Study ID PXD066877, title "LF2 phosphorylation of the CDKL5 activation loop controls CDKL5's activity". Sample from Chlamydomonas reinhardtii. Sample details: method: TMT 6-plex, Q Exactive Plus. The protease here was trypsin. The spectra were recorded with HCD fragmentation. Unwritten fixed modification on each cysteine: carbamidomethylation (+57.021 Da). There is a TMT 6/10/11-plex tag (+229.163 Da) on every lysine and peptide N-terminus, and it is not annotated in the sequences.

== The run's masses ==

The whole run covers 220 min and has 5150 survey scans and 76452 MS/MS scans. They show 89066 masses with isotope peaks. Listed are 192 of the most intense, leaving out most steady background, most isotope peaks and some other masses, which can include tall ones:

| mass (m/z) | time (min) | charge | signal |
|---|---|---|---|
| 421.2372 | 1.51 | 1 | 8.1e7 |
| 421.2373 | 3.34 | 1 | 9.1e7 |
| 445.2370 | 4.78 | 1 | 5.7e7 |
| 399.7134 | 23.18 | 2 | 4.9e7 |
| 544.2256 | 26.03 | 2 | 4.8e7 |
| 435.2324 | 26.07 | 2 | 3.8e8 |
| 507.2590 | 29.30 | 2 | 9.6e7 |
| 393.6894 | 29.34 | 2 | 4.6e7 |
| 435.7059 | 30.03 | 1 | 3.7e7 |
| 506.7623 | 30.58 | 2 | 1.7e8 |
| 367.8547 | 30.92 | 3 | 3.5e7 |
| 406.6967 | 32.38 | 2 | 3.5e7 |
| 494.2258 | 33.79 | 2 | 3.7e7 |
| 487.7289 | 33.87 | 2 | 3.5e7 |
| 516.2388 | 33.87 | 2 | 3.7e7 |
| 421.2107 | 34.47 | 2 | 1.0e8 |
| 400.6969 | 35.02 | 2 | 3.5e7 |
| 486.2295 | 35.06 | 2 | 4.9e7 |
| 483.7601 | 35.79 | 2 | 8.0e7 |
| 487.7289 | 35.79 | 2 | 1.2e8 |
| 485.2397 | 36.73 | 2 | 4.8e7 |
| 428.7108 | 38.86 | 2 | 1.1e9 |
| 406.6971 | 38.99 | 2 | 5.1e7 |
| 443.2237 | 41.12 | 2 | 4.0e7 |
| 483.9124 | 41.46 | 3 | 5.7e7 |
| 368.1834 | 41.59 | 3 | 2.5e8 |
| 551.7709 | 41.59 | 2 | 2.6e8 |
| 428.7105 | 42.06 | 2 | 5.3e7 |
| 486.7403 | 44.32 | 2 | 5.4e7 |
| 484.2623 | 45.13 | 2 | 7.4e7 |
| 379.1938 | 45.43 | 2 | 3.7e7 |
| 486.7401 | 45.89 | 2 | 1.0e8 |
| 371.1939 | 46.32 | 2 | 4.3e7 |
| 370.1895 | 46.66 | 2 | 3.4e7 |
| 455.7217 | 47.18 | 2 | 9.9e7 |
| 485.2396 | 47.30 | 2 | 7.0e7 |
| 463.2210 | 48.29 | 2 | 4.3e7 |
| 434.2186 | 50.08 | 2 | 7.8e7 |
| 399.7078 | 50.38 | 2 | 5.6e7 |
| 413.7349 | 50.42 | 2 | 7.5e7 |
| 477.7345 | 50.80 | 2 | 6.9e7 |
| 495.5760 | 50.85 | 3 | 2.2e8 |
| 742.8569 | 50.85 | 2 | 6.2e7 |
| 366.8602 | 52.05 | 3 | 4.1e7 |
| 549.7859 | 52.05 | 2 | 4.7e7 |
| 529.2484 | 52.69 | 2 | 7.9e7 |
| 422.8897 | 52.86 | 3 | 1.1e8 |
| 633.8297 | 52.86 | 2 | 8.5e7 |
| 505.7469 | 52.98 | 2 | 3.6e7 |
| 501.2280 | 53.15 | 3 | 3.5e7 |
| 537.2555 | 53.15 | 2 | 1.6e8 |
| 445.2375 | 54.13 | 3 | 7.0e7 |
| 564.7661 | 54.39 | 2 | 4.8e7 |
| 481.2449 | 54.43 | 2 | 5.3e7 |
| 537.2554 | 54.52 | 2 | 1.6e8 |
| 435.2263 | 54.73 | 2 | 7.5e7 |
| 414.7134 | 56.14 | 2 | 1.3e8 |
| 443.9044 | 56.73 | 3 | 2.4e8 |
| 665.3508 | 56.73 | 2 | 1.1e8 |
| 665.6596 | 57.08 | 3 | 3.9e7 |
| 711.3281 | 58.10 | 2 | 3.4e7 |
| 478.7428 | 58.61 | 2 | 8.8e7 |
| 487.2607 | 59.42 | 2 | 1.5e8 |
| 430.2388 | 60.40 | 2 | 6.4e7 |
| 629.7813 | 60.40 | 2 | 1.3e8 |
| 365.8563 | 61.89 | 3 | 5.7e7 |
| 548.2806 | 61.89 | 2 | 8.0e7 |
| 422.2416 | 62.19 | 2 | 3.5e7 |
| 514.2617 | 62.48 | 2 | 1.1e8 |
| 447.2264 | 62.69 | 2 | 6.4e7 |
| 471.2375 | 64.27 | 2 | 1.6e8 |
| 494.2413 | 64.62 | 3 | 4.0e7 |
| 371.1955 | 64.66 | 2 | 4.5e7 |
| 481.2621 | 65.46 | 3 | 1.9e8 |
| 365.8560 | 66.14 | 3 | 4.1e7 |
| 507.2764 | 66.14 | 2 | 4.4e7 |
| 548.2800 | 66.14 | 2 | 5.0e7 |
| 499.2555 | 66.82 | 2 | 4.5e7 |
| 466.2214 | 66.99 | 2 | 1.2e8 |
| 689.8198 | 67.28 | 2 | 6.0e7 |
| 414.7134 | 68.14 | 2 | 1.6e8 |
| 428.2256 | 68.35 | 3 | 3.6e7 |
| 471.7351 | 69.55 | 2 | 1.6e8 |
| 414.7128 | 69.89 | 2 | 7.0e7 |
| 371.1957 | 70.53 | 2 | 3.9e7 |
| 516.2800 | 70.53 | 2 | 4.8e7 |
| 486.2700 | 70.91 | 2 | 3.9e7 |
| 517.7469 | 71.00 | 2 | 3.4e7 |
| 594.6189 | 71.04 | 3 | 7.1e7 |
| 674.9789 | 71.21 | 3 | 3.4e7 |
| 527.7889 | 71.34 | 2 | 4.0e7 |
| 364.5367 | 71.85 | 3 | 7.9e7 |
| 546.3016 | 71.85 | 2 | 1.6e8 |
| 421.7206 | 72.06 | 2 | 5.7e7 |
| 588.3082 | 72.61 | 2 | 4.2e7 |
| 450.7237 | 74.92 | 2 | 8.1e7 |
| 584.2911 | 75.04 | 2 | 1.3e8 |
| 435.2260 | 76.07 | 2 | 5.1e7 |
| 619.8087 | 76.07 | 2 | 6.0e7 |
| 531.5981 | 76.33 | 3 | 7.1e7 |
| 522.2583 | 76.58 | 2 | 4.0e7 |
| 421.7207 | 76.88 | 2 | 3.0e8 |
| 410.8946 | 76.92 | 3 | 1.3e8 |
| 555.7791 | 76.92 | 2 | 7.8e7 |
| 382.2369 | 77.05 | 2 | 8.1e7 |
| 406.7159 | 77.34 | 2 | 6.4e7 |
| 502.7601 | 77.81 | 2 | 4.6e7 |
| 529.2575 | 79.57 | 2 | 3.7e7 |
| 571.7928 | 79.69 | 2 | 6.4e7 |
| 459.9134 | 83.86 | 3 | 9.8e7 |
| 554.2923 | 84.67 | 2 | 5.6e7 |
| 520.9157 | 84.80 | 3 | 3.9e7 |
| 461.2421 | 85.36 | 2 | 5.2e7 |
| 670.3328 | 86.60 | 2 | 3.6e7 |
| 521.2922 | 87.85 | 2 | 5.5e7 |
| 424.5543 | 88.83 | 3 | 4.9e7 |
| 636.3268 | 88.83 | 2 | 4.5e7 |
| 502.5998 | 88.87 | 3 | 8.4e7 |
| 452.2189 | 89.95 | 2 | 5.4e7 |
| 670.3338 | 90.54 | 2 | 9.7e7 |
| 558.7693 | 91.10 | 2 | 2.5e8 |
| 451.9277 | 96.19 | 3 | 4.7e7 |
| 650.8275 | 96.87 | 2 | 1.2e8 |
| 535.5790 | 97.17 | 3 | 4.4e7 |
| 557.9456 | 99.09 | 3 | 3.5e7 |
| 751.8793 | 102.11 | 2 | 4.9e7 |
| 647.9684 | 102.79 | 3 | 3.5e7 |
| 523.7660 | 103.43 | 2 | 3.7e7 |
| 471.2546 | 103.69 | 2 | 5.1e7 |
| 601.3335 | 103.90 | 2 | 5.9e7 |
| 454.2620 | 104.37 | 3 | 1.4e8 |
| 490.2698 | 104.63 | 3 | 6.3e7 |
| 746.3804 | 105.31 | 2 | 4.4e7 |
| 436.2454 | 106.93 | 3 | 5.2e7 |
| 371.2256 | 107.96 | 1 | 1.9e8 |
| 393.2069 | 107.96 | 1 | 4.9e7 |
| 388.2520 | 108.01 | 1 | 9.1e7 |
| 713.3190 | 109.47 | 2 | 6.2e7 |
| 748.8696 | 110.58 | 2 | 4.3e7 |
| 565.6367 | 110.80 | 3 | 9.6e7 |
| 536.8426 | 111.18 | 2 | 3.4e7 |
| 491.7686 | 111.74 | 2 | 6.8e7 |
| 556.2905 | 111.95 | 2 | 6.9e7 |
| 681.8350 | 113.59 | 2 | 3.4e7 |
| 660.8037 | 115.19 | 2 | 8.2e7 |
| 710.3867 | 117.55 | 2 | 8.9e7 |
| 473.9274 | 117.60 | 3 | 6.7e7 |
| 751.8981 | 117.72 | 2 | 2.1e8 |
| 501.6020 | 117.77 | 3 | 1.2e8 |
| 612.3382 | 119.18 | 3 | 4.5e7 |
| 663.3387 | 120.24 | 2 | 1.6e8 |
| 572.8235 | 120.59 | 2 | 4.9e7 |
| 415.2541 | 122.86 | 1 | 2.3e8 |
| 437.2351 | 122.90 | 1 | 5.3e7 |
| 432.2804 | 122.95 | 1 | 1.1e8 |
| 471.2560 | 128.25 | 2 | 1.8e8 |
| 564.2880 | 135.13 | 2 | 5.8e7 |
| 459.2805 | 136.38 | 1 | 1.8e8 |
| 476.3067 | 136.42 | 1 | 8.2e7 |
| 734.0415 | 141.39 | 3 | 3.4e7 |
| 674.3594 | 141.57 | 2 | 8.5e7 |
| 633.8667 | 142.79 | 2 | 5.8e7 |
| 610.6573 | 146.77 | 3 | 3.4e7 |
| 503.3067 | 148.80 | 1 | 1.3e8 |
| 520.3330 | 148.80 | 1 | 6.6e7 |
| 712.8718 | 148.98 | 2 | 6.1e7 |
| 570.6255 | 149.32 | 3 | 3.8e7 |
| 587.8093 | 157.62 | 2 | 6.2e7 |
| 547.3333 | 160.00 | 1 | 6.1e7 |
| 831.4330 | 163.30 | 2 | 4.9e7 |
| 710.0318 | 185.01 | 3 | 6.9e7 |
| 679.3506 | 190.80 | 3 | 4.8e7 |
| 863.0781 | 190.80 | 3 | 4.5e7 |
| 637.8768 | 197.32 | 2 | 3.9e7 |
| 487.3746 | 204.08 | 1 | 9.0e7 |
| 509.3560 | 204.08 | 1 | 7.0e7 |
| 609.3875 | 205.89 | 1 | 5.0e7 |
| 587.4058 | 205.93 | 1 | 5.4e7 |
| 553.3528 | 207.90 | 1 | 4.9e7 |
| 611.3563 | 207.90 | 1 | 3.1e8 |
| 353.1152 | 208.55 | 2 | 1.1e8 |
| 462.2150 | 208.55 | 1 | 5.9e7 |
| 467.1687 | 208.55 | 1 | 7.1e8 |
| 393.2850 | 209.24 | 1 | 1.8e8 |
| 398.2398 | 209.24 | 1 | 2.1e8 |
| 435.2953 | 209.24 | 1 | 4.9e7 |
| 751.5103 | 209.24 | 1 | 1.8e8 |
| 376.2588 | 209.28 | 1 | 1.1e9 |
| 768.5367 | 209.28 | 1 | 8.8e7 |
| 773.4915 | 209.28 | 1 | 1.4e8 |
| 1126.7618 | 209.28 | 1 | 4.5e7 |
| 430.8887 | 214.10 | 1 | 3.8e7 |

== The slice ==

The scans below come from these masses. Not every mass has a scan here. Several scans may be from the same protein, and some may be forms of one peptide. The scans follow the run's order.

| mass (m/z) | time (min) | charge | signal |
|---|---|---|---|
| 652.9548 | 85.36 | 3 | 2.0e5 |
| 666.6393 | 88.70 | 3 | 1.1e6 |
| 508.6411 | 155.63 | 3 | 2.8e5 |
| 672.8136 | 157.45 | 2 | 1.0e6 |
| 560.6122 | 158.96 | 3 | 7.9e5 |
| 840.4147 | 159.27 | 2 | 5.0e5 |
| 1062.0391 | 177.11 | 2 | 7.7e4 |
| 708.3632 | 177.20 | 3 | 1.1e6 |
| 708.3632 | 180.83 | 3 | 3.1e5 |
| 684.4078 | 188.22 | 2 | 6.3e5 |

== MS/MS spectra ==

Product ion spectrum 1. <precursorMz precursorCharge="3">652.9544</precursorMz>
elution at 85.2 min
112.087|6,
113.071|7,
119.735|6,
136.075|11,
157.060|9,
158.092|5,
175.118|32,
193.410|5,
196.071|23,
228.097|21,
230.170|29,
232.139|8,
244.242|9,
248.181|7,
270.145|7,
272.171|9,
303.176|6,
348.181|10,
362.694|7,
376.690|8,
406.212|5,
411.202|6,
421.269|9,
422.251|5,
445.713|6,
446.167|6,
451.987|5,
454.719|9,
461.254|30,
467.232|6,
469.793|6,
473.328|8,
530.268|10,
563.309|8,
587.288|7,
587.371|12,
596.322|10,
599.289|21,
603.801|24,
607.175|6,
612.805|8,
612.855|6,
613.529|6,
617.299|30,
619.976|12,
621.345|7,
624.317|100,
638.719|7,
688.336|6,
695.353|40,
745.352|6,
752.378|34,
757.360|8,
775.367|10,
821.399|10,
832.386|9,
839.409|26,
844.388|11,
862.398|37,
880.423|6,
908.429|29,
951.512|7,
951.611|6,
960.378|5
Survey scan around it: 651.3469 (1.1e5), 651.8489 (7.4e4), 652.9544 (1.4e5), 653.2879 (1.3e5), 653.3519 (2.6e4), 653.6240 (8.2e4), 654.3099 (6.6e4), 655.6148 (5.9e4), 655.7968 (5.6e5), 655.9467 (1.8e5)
Rank 1: GSSYAGSSASSASSAS[+79.9663]QR, probability 85%; or GSSYAGSSASSASS[+79.9663]ASQR, probability 10%
Same sequence; the site is what is uncertain.
Identified fragments (first sequence):
y1+ 175.118
y2+ 303.176
y9+ 960.378
b3+ 461.254
b4+ 624.317
b5+ 695.353
b6+ 752.378
b7+ 839.409
y1-NH3+ 158.092
y5-H3PO4+ 530.268
y6-H3PO4+ 617.299
y7-H3PO4+ 688.336
y8-H3PO4+ 775.367
y9-H3PO4+ 862.398
b7-H2O+ 821.399
b8-H2O+ 908.429
a4+ 596.322
Imm-R-NH3 112.087
Imm-Y 136.075
tag ion 230.170

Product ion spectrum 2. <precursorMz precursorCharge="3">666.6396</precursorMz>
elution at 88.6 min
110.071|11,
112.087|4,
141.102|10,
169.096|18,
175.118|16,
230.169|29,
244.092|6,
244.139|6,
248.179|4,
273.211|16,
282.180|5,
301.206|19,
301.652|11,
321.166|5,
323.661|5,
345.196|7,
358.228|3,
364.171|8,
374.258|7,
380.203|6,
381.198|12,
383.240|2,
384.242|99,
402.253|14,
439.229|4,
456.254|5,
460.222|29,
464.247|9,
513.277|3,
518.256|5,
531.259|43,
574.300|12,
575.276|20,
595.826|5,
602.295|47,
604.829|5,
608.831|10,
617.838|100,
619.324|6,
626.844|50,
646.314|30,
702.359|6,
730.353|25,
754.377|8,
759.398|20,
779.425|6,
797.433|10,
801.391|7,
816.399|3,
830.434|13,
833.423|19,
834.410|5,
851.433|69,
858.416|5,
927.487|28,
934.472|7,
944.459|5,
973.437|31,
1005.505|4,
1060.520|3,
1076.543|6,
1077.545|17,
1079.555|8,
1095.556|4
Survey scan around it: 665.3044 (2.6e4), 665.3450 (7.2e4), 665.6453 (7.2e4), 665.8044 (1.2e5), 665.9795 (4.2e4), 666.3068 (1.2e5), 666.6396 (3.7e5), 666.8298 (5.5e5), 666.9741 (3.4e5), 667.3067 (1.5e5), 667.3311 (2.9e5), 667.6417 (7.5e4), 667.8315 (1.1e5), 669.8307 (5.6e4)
Rank 1: DDAAQAGDPALAGHHS[+79.9663]R, probability 99%
Identified fragments:
y1+ 175.118
b1+ 345.196
b2+ 460.222
b3+ 531.259
b4+ 602.295
b5+ 730.353
b6+ 801.391
b7+ 858.416
b8+ 973.437
y2-H3PO4+ 244.139
y3-H3PO4+ 381.198
y4-H3PO4+ 518.256
y5-H3PO4+ 575.276
y6-H3PO4+ 646.314
y6-H3PO4++ 323.661
y7-H3PO4+ 759.398
y7-H3PO4++ 380.203
y8-H3PO4+ 830.434
y9-H3PO4+ 927.487
y9-H3PO4++ 464.247
a4+ 574.300
a5+ 702.359
int(AGD) 244.092
int(PAL) 282.180
Imm-H 110.071
Imm-R-NH3 112.087
tag ion 230.169

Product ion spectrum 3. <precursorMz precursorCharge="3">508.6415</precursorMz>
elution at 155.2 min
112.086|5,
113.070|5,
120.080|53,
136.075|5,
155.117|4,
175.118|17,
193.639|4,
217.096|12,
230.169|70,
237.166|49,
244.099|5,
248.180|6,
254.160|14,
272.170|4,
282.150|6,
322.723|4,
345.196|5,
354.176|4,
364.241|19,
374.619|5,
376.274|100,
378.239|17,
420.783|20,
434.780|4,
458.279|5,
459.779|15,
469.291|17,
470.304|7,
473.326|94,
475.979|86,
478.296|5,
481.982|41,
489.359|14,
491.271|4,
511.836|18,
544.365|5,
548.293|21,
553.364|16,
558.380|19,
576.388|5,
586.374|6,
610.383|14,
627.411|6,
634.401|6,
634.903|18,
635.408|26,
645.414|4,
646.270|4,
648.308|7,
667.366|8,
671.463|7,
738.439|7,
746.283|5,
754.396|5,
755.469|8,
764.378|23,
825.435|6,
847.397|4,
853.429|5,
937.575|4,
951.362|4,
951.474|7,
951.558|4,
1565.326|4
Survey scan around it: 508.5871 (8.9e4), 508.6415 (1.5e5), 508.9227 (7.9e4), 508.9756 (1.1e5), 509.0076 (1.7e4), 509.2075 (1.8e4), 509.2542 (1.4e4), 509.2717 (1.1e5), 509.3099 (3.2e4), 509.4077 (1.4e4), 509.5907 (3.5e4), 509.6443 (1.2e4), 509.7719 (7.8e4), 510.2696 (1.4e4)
Rank 1: RLAGQLS[+79.9663]IK, probability 99%
Identified fragments:
y1+ 376.274
y2+ 489.359
b1++ 193.639
b4+ 627.411
b5+ 755.469
b5++ 378.239
b6++ 434.780
y3-H3PO4+ 558.380
y4-H3PO4+ 671.463
b3-NH3+ 553.364
b4-NH3+ 610.383
b5-NH3+ 738.439
b7-H3PO4+ 937.575
b7-H3PO4++ 469.291
prec-H3PO4+++ 475.979
Imm-R-NH3 112.086
tag ion 230.169

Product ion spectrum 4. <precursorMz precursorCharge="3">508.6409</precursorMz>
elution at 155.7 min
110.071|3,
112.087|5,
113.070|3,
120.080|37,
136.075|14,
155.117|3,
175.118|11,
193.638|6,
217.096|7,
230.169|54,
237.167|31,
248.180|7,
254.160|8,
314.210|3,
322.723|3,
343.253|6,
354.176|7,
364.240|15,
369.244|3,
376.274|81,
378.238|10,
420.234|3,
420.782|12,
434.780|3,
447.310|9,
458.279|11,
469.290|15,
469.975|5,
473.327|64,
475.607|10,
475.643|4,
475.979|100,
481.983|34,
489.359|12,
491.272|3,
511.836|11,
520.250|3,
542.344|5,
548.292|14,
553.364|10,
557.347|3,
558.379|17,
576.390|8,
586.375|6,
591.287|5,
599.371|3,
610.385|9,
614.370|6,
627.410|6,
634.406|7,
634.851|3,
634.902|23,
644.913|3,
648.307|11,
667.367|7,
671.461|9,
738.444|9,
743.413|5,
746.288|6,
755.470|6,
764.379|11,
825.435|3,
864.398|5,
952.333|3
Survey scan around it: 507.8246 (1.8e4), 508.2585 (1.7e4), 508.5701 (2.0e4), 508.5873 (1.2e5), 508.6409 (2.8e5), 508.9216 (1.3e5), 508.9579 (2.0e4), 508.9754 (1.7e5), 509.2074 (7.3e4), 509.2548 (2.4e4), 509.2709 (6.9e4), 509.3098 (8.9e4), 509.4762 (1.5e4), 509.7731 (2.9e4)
The same precursor as scan 3. The peaks in common include that scan's b1++, b4+, b5+, b5++, b6++, y1+ and y2+.
Rank 1: RLAGQLS[+79.9663]IK, probability 99%
Identified fragments:
y1+ 376.274
y2+ 489.359
b1++ 193.638
b4+ 627.410
b4++ 314.210
b5+ 755.470
b5++ 378.238
b6++ 434.780
y3-H3PO4+ 558.379
y4-H3PO4+ 671.461
b3-NH3+ 553.364
b4-NH3+ 610.385
b5-NH3+ 738.444
b7-H3PO4++ 469.290
prec-H3PO4+++ 475.979
Imm-R-NH3 112.087
tag ion 230.169

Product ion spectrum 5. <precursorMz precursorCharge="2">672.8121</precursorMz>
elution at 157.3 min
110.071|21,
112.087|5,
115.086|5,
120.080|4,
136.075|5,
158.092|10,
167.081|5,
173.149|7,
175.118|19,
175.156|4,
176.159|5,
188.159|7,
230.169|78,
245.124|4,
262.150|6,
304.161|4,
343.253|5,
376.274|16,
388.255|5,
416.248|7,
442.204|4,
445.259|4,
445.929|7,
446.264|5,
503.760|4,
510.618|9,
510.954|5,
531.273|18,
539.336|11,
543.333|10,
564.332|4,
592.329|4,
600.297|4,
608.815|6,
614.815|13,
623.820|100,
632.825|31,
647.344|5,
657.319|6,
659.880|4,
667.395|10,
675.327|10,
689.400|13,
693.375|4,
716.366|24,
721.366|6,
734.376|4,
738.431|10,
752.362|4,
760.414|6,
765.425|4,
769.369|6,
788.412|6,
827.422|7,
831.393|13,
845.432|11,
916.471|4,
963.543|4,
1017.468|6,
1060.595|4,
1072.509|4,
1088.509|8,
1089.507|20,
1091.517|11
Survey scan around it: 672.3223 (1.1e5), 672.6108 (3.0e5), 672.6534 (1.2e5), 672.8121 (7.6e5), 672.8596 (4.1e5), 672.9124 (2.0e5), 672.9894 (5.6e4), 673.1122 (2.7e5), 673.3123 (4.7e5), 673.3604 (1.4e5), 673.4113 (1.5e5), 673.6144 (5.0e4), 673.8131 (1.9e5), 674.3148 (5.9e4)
Rank 1: WDSGLGAS[+79.9663]SR, probability 90%; or WDS[+79.9663]GLGASSR, probability 10%
Same sequence; the site is what is uncertain.
Identified fragments (first sequence):
y1+ 175.118
y2+ 262.150
b1+ 416.248
b2+ 531.273
b4+ 675.327
b5+ 788.412
b6+ 845.432
b7+ 916.471
y1-NH3+ 158.092
y2-NH3+ 245.124
y8-H3PO4+ 716.366
y9-H3PO4+ 831.393
b3-H2O+ 600.297
b4-H2O+ 657.319
b6-H2O+ 827.422
a1+ 388.255
a5+ 760.414
prec-H3PO4++ 623.820
Imm-R-NH3 112.087
tag ion 230.169

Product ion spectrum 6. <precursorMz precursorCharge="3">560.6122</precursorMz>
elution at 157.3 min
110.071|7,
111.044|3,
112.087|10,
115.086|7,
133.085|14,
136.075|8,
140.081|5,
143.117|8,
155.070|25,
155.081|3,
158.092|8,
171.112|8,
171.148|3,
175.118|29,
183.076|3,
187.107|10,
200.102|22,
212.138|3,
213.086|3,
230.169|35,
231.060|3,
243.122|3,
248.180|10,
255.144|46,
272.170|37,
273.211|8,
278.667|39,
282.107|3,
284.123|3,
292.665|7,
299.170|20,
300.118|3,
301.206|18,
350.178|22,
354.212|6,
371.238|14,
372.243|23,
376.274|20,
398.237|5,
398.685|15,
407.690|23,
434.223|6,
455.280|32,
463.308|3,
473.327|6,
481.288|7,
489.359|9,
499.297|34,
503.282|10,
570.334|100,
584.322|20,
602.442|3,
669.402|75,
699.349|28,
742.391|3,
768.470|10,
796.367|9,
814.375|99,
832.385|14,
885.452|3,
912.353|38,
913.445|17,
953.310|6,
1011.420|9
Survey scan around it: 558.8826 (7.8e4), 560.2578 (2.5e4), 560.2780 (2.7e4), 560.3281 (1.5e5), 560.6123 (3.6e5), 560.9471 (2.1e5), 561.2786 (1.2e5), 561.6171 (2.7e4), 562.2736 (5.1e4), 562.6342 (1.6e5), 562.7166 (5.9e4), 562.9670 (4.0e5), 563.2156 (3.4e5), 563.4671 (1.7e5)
Rank 1: AAT[+79.9663]EDDVVAQVPR, probability 99%
Identified fragments:
y1+ 175.118
y2+ 272.170
y3+ 371.238
y4+ 499.297
y5+ 570.334
y6+ 669.402
y7+ 768.470
b1+ 301.206
b2+ 372.243
b6+ 912.353
b7+ 1011.420
y1-NH3+ 158.092
y2-NH3+ 255.144
y3-NH3+ 354.212
y4-H2O+ 481.288
b3-H3PO4+ 455.280
b4-H3PO4+ 584.322
b5-H3PO4+ 699.349
b6-H3PO4+ 814.375
b7-H3PO4+ 913.445
a1+ 273.211
int(VA-CO) 143.117
int(VA) 171.112
int(AQ) 200.102
int(DD) 231.060
int(VAQ) 299.170
int(VVAQ) 398.237
Imm-R-NH3 112.087
tag ion 230.169

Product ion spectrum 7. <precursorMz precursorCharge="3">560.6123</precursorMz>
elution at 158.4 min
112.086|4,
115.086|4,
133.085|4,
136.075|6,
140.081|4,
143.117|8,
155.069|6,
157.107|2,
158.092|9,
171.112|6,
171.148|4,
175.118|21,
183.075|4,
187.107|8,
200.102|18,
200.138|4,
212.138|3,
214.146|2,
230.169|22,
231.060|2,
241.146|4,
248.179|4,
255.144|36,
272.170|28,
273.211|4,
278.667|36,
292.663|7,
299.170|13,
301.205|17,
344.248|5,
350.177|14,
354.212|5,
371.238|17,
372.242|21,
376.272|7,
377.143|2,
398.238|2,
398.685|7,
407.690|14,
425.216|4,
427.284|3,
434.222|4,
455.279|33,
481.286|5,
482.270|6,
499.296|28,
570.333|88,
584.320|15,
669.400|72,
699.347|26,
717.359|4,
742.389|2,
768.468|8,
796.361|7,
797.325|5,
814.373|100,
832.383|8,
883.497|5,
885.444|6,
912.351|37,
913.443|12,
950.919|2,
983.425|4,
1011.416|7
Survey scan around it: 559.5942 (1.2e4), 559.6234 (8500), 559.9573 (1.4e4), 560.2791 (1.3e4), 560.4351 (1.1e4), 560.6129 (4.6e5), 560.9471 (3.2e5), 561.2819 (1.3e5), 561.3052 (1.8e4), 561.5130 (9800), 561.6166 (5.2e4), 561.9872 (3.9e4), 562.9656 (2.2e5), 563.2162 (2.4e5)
The same precursor as scan 6. The peaks in common include that scan's b7+, y1+, y2+, y3+, y4+, y5+, y6+ and y7+.
Rank 1: AAT[+79.9663]EDDVVAQVPR, probability 99%
Identified fragments:
y1+ 175.118
y2+ 272.170
y3+ 371.238
y4+ 499.296
y5+ 570.333
y6+ 669.400
y7+ 768.468
y8+ 883.497
b1+ 301.205
b2+ 372.242
b5+ 797.325
b6+ 912.351
b7+ 1011.416
y1-H2O+ 157.107
y1-NH3+ 158.092
y2-NH3+ 255.144
y3-NH3+ 354.212
y4-H2O+ 481.286
y4-NH3+ 482.270
b3-H3PO4+ 455.279
b4-H3PO4+ 584.320
b5-H3PO4+ 699.347
b6-H3PO4+ 814.373
b7-H3PO4+ 913.443
a1+ 273.211
a2+ 344.248
a7+ 983.425
int(VA-CO) 143.117
int(VA) 171.112
int(AQ) 200.102
int(DD) 231.060
int(VAQ) 299.170
int(VVAQ) 398.238
Imm-R-NH3 112.086
tag ion 230.169

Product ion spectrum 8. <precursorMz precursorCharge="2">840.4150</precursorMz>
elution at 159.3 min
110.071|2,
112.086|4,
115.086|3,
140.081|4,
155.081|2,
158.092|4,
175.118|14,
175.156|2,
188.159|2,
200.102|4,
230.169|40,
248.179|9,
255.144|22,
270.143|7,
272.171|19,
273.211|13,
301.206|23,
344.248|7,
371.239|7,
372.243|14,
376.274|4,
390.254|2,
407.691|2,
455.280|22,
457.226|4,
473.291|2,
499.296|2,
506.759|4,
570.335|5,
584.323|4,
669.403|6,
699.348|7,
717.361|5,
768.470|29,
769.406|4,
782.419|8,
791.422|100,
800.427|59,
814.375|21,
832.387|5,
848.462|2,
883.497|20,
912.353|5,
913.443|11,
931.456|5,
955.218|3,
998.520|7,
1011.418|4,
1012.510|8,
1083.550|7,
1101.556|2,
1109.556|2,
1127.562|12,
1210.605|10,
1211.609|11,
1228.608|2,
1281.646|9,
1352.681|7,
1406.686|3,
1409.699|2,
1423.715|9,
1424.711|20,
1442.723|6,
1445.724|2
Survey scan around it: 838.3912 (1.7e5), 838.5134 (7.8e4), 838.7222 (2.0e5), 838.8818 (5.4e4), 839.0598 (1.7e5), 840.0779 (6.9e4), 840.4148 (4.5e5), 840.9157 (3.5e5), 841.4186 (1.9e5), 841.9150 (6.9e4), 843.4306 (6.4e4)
Same neutral mass as scan 7, at another charge. The peaks in common include scan 7's y1+, y2+, y3+, y4+, y5+, y6+, y7+ and y8+.
Rank 1: AAT[+79.9663]EDDVVAQVPR, probability 99%
Identified fragments:
y1+ 175.118
y2+ 272.171
y3+ 371.239
y4+ 499.296
y5+ 570.335
y6+ 669.403
y7+ 768.470
y8+ 883.497
y9+ 998.520
y10+ 1127.562
b1+ 301.206
b2+ 372.243
b6+ 912.353
b7+ 1011.418
y1-NH3+ 158.092
y2-NH3+ 255.144
y10-H2O+ 1109.556
y11-H3PO4+ 1210.605
y12-H3PO4+ 1281.646
b3-H3PO4+ 455.280
b4-H3PO4+ 584.323
b5-H3PO4+ 699.348
b6-H3PO4+ 814.375
b7-H3PO4+ 913.443
b8-H3PO4+ 1012.510
b9-H3PO4+ 1083.550
b10-H3PO4+ 1211.609
a1+ 273.211
a2+ 344.248
prec-H3PO4++ 791.422
int(AQ) 200.102
Imm-R-NH3 112.086
tag ion 230.169

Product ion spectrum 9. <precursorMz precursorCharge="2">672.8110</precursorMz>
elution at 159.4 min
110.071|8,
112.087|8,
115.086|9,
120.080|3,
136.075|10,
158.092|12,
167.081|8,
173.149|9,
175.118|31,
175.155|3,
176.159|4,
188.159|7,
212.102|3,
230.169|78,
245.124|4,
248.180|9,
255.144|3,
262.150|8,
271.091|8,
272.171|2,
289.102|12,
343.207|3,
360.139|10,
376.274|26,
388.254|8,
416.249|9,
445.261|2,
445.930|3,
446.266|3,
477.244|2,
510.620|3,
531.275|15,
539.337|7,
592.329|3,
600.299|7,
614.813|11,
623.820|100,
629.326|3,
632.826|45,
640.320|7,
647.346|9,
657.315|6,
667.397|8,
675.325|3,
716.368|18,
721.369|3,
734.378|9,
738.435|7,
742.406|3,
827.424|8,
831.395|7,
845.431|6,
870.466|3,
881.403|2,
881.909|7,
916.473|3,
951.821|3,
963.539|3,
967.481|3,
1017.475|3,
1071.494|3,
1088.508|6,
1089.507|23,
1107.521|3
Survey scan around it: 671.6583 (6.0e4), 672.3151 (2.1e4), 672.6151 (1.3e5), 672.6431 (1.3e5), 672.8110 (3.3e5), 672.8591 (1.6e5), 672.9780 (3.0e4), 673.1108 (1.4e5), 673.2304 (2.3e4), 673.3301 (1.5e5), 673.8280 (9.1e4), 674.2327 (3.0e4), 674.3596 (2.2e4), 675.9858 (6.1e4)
The same precursor as scan 5, but 2 min later. A modification may sit on another residue here, which would move the fragments between the two sites. The peaks in common include that scan's b1+, b2+, y1+ and y2+.
Rank 1: WDS[+79.9663]GLGASSR, probability 80%; or WDSGLGAS[+79.9663]SR, probability 20%
Same sequence; the site is what is uncertain.
Identified fragments (first sequence):
y1+ 175.118
y2+ 262.150
y5+ 477.244
y7+ 647.346
b1+ 416.249
b2+ 531.275
y1-NH3+ 158.092
y2-NH3+ 245.124
y8-H3PO4+ 716.368
y9-H3PO4+ 831.395
b3-H3PO4+ 600.299
b4-H3PO4+ 657.315
b6-H3PO4+ 827.424
a1+ 388.254
prec-H3PO4++ 623.820
Imm-R-NH3 112.087
tag ion 230.169

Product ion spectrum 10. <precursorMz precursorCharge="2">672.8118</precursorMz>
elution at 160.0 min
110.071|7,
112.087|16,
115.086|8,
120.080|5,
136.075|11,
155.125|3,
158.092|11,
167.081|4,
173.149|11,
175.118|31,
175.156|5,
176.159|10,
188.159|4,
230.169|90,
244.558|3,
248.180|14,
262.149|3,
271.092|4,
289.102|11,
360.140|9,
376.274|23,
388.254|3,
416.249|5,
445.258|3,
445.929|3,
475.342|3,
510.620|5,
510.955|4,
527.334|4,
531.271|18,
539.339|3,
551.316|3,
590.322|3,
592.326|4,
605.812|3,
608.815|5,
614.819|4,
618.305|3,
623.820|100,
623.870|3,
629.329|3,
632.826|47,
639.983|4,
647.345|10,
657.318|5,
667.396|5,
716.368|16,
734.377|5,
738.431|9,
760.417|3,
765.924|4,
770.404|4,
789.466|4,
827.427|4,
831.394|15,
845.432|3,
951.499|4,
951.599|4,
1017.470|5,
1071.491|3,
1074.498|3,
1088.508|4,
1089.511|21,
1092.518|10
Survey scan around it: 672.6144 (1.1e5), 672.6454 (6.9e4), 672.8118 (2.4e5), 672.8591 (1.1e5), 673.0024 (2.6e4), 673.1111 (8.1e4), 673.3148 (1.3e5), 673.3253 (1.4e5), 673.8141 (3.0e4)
The same precursor as scan 5, but 3 min later. A modification may sit on another residue here, which would move the fragments between the two sites. The peaks in common include scan 5's b1+, b2+, y1+ and y2+.
Rank 1: WDS[+79.9663]GLGASSR, probability 95%
Identified fragments:
y1+ 175.118
y2+ 262.149
y6+ 590.322
y7+ 647.345
b1+ 416.249
b2+ 531.271
y1-NH3+ 158.092
y7-H2O+ 629.329
y8-H3PO4+ 716.368
y9-H3PO4+ 831.394
b4-H3PO4+ 657.318
b5-H3PO4+ 770.404
b6-H3PO4+ 827.427
a1+ 388.254
prec-H3PO4++ 623.820
Imm-R-NH3 112.087
tag ion 230.169

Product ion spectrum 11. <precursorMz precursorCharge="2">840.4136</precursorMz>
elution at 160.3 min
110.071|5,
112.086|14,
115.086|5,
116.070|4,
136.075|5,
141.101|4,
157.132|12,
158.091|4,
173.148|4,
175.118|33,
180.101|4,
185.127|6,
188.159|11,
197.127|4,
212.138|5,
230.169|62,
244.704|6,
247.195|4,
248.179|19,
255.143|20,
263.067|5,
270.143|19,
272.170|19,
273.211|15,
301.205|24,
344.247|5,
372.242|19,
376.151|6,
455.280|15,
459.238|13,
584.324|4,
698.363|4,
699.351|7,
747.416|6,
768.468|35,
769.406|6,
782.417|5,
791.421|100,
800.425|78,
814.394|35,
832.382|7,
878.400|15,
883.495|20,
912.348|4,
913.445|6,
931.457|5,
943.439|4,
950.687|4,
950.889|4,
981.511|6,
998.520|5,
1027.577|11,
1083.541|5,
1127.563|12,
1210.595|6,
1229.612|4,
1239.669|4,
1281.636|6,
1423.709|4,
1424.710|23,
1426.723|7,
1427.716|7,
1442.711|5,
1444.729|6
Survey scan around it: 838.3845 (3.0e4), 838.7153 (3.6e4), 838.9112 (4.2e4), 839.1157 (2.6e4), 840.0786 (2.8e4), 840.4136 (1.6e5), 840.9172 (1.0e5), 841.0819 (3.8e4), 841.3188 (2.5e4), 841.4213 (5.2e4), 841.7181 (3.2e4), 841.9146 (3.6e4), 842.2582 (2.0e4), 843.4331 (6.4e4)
Same neutral mass as scan 6, at another charge, but 3 min later. Shared peaks include scan 6's b1+, b2+, b6+, y1+, y2+ and y7+.
Rank 1: AAT[+79.9663]EDDVVAQVPR, probability 99%
Identified fragments:
y1+ 175.118
y2+ 272.170
y7+ 768.468
y8+ 883.495
y9+ 998.520
y10+ 1127.563
b1+ 301.205
b2+ 372.242
b6+ 912.348
y1-NH3+ 158.091
y2-NH3+ 255.143
y11-H3PO4+ 1210.595
y12-H3PO4+ 1281.636
b3-H3PO4+ 455.280
b4-H3PO4+ 584.324
b5-H3PO4+ 699.351
b7-H3PO4+ 913.445
b9-H3PO4+ 1083.541
a1+ 273.211
a2+ 344.247
prec-H3PO4++ 791.421
int(VP) 197.127
Imm-R-NH3 112.086
tag ion 230.169

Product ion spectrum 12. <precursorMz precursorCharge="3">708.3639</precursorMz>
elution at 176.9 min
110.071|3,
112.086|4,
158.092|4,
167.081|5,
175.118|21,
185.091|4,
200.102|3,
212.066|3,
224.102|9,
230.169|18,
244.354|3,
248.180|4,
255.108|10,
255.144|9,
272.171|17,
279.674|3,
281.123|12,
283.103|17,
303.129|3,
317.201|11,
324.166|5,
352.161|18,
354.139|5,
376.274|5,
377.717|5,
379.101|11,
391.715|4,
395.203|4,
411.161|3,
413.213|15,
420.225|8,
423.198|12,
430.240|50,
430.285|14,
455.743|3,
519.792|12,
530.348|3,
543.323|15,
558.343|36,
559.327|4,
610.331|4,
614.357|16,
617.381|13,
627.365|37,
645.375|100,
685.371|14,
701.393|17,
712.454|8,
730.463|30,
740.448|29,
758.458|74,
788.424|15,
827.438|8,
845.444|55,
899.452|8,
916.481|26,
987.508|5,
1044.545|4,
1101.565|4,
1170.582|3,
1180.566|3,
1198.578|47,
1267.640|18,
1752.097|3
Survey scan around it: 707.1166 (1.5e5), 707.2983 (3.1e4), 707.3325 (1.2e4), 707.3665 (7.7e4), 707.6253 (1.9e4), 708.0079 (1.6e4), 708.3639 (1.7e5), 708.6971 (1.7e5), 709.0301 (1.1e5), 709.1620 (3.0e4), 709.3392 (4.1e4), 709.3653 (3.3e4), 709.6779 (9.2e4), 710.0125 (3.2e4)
Rank 1: SLQSLPS[+79.9663]GGAAGSSALPSAR, probability 99%
Identified fragments:
y1+ 175.118
y4+ 430.240
y5+ 543.323
y6+ 614.357
y7+ 701.393
y8+ 788.424
y9+ 845.444
y10+ 916.481
y12+ 1044.545
y13+ 1101.565
b1+ 317.201
b2+ 430.285
b3+ 558.343
b4+ 645.375
b5+ 758.458
y1-NH3+ 158.092
y4-NH3+ 413.213
y9-H2O+ 827.438
y10-NH3+ 899.452
y14-H3PO4+ 1170.582
y15-H3PO4+ 1267.640
b4-H2O+ 627.365
b5-H2O+ 740.448
a3+ 530.348
a4+ 617.381
a5+ 730.463
int(PS-H2O) 167.081
int(PS) 185.091
int(GAA) 200.102
int(AGSS) 303.129
int(PS[+79.9663]GG) 379.101
Imm-R-NH3 112.086
tag ion 230.169

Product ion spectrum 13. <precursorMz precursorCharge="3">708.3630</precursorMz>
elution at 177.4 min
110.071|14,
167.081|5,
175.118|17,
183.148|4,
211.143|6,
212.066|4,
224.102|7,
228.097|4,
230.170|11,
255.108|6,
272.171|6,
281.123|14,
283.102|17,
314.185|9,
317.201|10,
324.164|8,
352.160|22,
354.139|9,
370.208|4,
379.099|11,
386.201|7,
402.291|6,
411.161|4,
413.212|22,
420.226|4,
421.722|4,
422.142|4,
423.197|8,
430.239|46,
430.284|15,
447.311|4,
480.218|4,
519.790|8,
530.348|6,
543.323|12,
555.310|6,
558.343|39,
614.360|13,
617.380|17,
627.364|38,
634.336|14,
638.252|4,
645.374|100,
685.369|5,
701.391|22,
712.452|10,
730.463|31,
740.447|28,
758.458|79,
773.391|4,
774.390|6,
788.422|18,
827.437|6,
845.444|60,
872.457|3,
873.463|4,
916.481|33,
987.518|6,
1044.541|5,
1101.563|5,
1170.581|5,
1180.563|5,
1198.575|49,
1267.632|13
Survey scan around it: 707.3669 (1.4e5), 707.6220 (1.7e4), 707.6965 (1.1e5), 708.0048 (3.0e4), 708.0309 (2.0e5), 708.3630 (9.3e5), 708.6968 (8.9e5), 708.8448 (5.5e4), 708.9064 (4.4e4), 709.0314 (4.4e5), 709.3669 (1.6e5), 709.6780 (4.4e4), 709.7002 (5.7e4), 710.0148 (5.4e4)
Same precursor as scan 12. Shared peaks include scan 12's y5+, y6+, y7+, y8+, y9+, y10+, y12+ and y13+.
Rank 1: SLQSLPS[+79.9663]GGAAGSSALPSAR, probability 99%
Identified fragments:
y1+ 175.118
y4+ 430.239
y5+ 543.323
y6+ 614.360
y7+ 701.391
y8+ 788.422
y9+ 845.444
y10+ 916.481
y11+ 987.518
y12+ 1044.541
y13+ 1101.563
b1+ 317.201
b2+ 430.284
b3+ 558.343
b4+ 645.374
b5+ 758.458
y4-NH3+ 413.212
y8-NH3++ 386.201
y9-H2O+ 827.437
y14-H3PO4+ 1170.581
y15-H3PO4+ 1267.632
b4-H2O+ 627.364
b5-H2O+ 740.447
a2+ 402.291
a3+ 530.348
a4+ 617.380
a5+ 730.463
int(LP-CO) 183.148
int(LP) 211.143
int(PS[+79.9663]GG) 379.099
tag ion 230.170

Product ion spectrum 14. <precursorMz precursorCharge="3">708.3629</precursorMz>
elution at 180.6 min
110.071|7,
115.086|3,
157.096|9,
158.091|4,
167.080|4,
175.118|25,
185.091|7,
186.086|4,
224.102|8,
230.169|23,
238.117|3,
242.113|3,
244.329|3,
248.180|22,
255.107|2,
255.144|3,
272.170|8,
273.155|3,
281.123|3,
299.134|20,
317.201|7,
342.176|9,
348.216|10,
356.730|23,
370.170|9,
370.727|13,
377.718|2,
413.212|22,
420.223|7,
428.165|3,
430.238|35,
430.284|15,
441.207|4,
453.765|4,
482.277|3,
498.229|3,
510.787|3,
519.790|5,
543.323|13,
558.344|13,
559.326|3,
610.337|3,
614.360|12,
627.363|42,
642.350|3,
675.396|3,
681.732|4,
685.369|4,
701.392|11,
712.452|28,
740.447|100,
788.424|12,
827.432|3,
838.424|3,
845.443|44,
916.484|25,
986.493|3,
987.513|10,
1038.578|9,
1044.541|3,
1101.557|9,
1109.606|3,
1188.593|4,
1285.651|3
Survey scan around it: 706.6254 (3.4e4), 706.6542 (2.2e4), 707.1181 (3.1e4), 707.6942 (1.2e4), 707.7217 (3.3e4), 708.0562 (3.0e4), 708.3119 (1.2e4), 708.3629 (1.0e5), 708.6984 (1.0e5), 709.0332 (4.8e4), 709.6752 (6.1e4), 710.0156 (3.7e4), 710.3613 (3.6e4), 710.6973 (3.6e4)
The same precursor as scan 13, but 3 min later. A modification may sit on another residue here, which would move the fragments between the two sites. Recurring here: scan 13's y6+, y7+, y8+, y9+, y10+, y11+, y12+ and y13+.
Rank 1: SLQS[+79.9663]LPSGGAAGSSALPSAR, probability 99%
Identified fragments:
y1+ 175.118
y4+ 430.238
y5+ 543.323
y6+ 614.360
y7+ 701.392
y8+ 788.424
y9+ 845.443
y10+ 916.484
y11+ 987.513
y12+ 1044.541
y13+ 1101.557
y14+ 1188.593
y15+ 1285.651
b1+ 317.201
b2+ 430.284
b3+ 558.344
b5+ 838.424
y1-NH3+ 158.091
y4-NH3+ 413.212
y9-H2O+ 827.432
b4-H3PO4+ 627.363
b5-H3PO4+ 740.447
b9-H3PO4+ 1038.578
b10-H3PO4+ 1109.606
int(PS-CO) 157.096
int(PS-H2O) 167.080
int(PS) 185.091
int(GGA) 186.086
int(PSG-H2O) 224.102
int(PSG) 242.113
int(PSGG) 299.134
int(PSGGA) 370.170
int(PSGGAA) 441.207
tag ion 230.169

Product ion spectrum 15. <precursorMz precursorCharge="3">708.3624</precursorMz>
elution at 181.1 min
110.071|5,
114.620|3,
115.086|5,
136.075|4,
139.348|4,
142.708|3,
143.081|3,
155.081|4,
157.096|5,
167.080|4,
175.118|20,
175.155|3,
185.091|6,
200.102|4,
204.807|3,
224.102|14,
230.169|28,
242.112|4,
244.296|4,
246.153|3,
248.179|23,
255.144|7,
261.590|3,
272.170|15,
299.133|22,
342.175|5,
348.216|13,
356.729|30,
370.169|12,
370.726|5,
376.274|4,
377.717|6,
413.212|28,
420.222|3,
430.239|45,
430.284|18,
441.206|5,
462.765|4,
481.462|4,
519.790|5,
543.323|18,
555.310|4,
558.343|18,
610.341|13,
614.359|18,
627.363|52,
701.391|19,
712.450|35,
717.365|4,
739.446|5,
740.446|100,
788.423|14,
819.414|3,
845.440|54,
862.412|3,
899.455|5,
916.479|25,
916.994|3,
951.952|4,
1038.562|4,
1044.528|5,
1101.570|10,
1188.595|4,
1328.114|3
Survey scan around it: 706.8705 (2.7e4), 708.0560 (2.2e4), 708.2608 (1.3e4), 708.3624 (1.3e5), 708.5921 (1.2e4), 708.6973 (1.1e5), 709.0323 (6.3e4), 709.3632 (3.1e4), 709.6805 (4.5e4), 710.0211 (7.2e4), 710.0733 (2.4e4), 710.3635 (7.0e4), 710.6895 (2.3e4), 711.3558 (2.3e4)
Same precursor as scan 14. Shared peaks include scan 14's y6+, y7+, y8+, y9+, y10+, y12+, y13+ and y14+.
Rank 1: SLQS[+79.9663]LPSGGAAGSSALPSAR, probability 99%
Identified fragments:
y1+ 175.118
y2+ 246.153
y4+ 430.239
y5+ 543.323
y6+ 614.359
y7+ 701.391
y8+ 788.423
y9+ 845.440
y10+ 916.479
y12+ 1044.528
y13+ 1101.570
y14+ 1188.595
b2+ 430.284
b3+ 558.343
y4-NH3+ 413.212
y10-NH3+ 899.455
b4-H3PO4+ 627.363
b5-H3PO4+ 740.446
b9-H3PO4+ 1038.562
int(AA-CO) 115.086
int(AA) 143.081
int(PS-CO) 157.096
int(PS-H2O) 167.080
int(PS) 185.091
int(GAA) 200.102
int(PSG-H2O) 224.102
int(PSG) 242.112
int(PSGG) 299.133
int(PSGGA) 370.169
int(PSGGAA) 441.206
tag ion 230.169

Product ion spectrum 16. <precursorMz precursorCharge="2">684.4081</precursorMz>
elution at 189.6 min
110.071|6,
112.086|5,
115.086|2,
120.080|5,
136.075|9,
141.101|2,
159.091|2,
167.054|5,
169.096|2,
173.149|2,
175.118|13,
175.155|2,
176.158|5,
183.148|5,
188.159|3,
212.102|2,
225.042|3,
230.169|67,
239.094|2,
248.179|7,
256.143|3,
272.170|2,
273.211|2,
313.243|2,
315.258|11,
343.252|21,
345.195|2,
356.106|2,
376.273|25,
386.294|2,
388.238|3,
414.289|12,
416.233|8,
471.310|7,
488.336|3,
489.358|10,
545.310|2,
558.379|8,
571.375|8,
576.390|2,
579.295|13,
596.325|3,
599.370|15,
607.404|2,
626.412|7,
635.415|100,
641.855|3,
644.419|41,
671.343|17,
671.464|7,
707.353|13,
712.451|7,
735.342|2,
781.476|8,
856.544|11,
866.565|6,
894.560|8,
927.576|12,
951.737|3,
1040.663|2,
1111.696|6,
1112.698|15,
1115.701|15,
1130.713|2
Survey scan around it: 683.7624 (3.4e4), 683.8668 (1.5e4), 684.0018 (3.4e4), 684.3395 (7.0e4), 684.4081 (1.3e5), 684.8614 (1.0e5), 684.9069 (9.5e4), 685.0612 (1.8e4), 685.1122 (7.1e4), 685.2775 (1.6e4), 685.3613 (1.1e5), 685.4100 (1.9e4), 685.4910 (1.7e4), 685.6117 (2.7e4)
Compared with scan 4, this peptide measures about 156.10 Da lighter. Recurring here: that scan's y1+ and y2+. Moved by the same mass: scan 4's b4+ to 471.310 (b3+ here), b5+ to 599.370 (b4+ here).
Rank 1: LAGQLS[+79.9663]IK, probability 99%
Identified fragments:
y1+ 376.273
y2+ 489.358
b1+ 343.252
b2+ 414.289
b3+ 471.310
b4+ 599.370
b5+ 712.451
y3-H3PO4+ 558.379
y4-H3PO4+ 671.464
y6-H3PO4+ 856.544
y7-H3PO4+ 927.576
b6-H3PO4+ 781.476
b7-H3PO4+ 894.560
a1+ 315.258
a2+ 386.294
a4+ 571.375
prec-H3PO4++ 635.415
tag ion 230.169

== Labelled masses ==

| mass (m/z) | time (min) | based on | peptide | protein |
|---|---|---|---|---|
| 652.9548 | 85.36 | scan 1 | GSSYAGSSASSASSAS[+79.9663]QR (site uncertain) | TmcB/TmcC TPR repeats domain-containing protein (A0A2K3E4X2) |
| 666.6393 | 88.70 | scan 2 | DDAAQAGDPALAGHHS[+79.9663]R | Uncharacterized protein (A0A2K3DVV8) |
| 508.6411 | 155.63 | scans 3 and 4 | RLAGQLS[+79.9663]IK | Uncharacterized protein (A0A2K3DVV8) |
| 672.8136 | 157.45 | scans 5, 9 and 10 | WDS[+79.9663]GLGASSR | Uncharacterized protein (A0A2K3DVV8) |
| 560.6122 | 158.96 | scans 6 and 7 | AAT[+79.9663]EDDVVAQVPR | Uncharacterized protein (A0A2K3DVV8) |
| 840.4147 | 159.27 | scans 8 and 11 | AAT[+79.9663]EDDVVAQVPR | Uncharacterized protein (A0A2K3DVV8) |
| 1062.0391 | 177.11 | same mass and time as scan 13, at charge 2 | SLQSLPS[+79.9663]GGAAGSSALPSAR | Uncharacterized protein (A0A2K3DVV8) |
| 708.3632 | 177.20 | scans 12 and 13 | SLQSLPS[+79.9663]GGAAGSSALPSAR | Uncharacterized protein (A0A2K3DVV8) |
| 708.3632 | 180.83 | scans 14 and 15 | SLQS[+79.9663]LPSGGAAGSSALPSAR | Uncharacterized protein (A0A2K3DVV8) |
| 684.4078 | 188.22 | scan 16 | LAGQLS[+79.9663]IK | Uncharacterized protein (A0A2K3DVV8) |

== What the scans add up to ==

- Scans 2, 3, 4, 5, 6, 7, 8, 9, 10, 11, 12, 13, 14, 15 and 16: 6 peptides of Uncharacterized protein (CHLRE_03g153700v5, A0A2K3DVV8). These scans cover residues 102-111, 148-164, 176-188 and 523-551 of its 556 residues.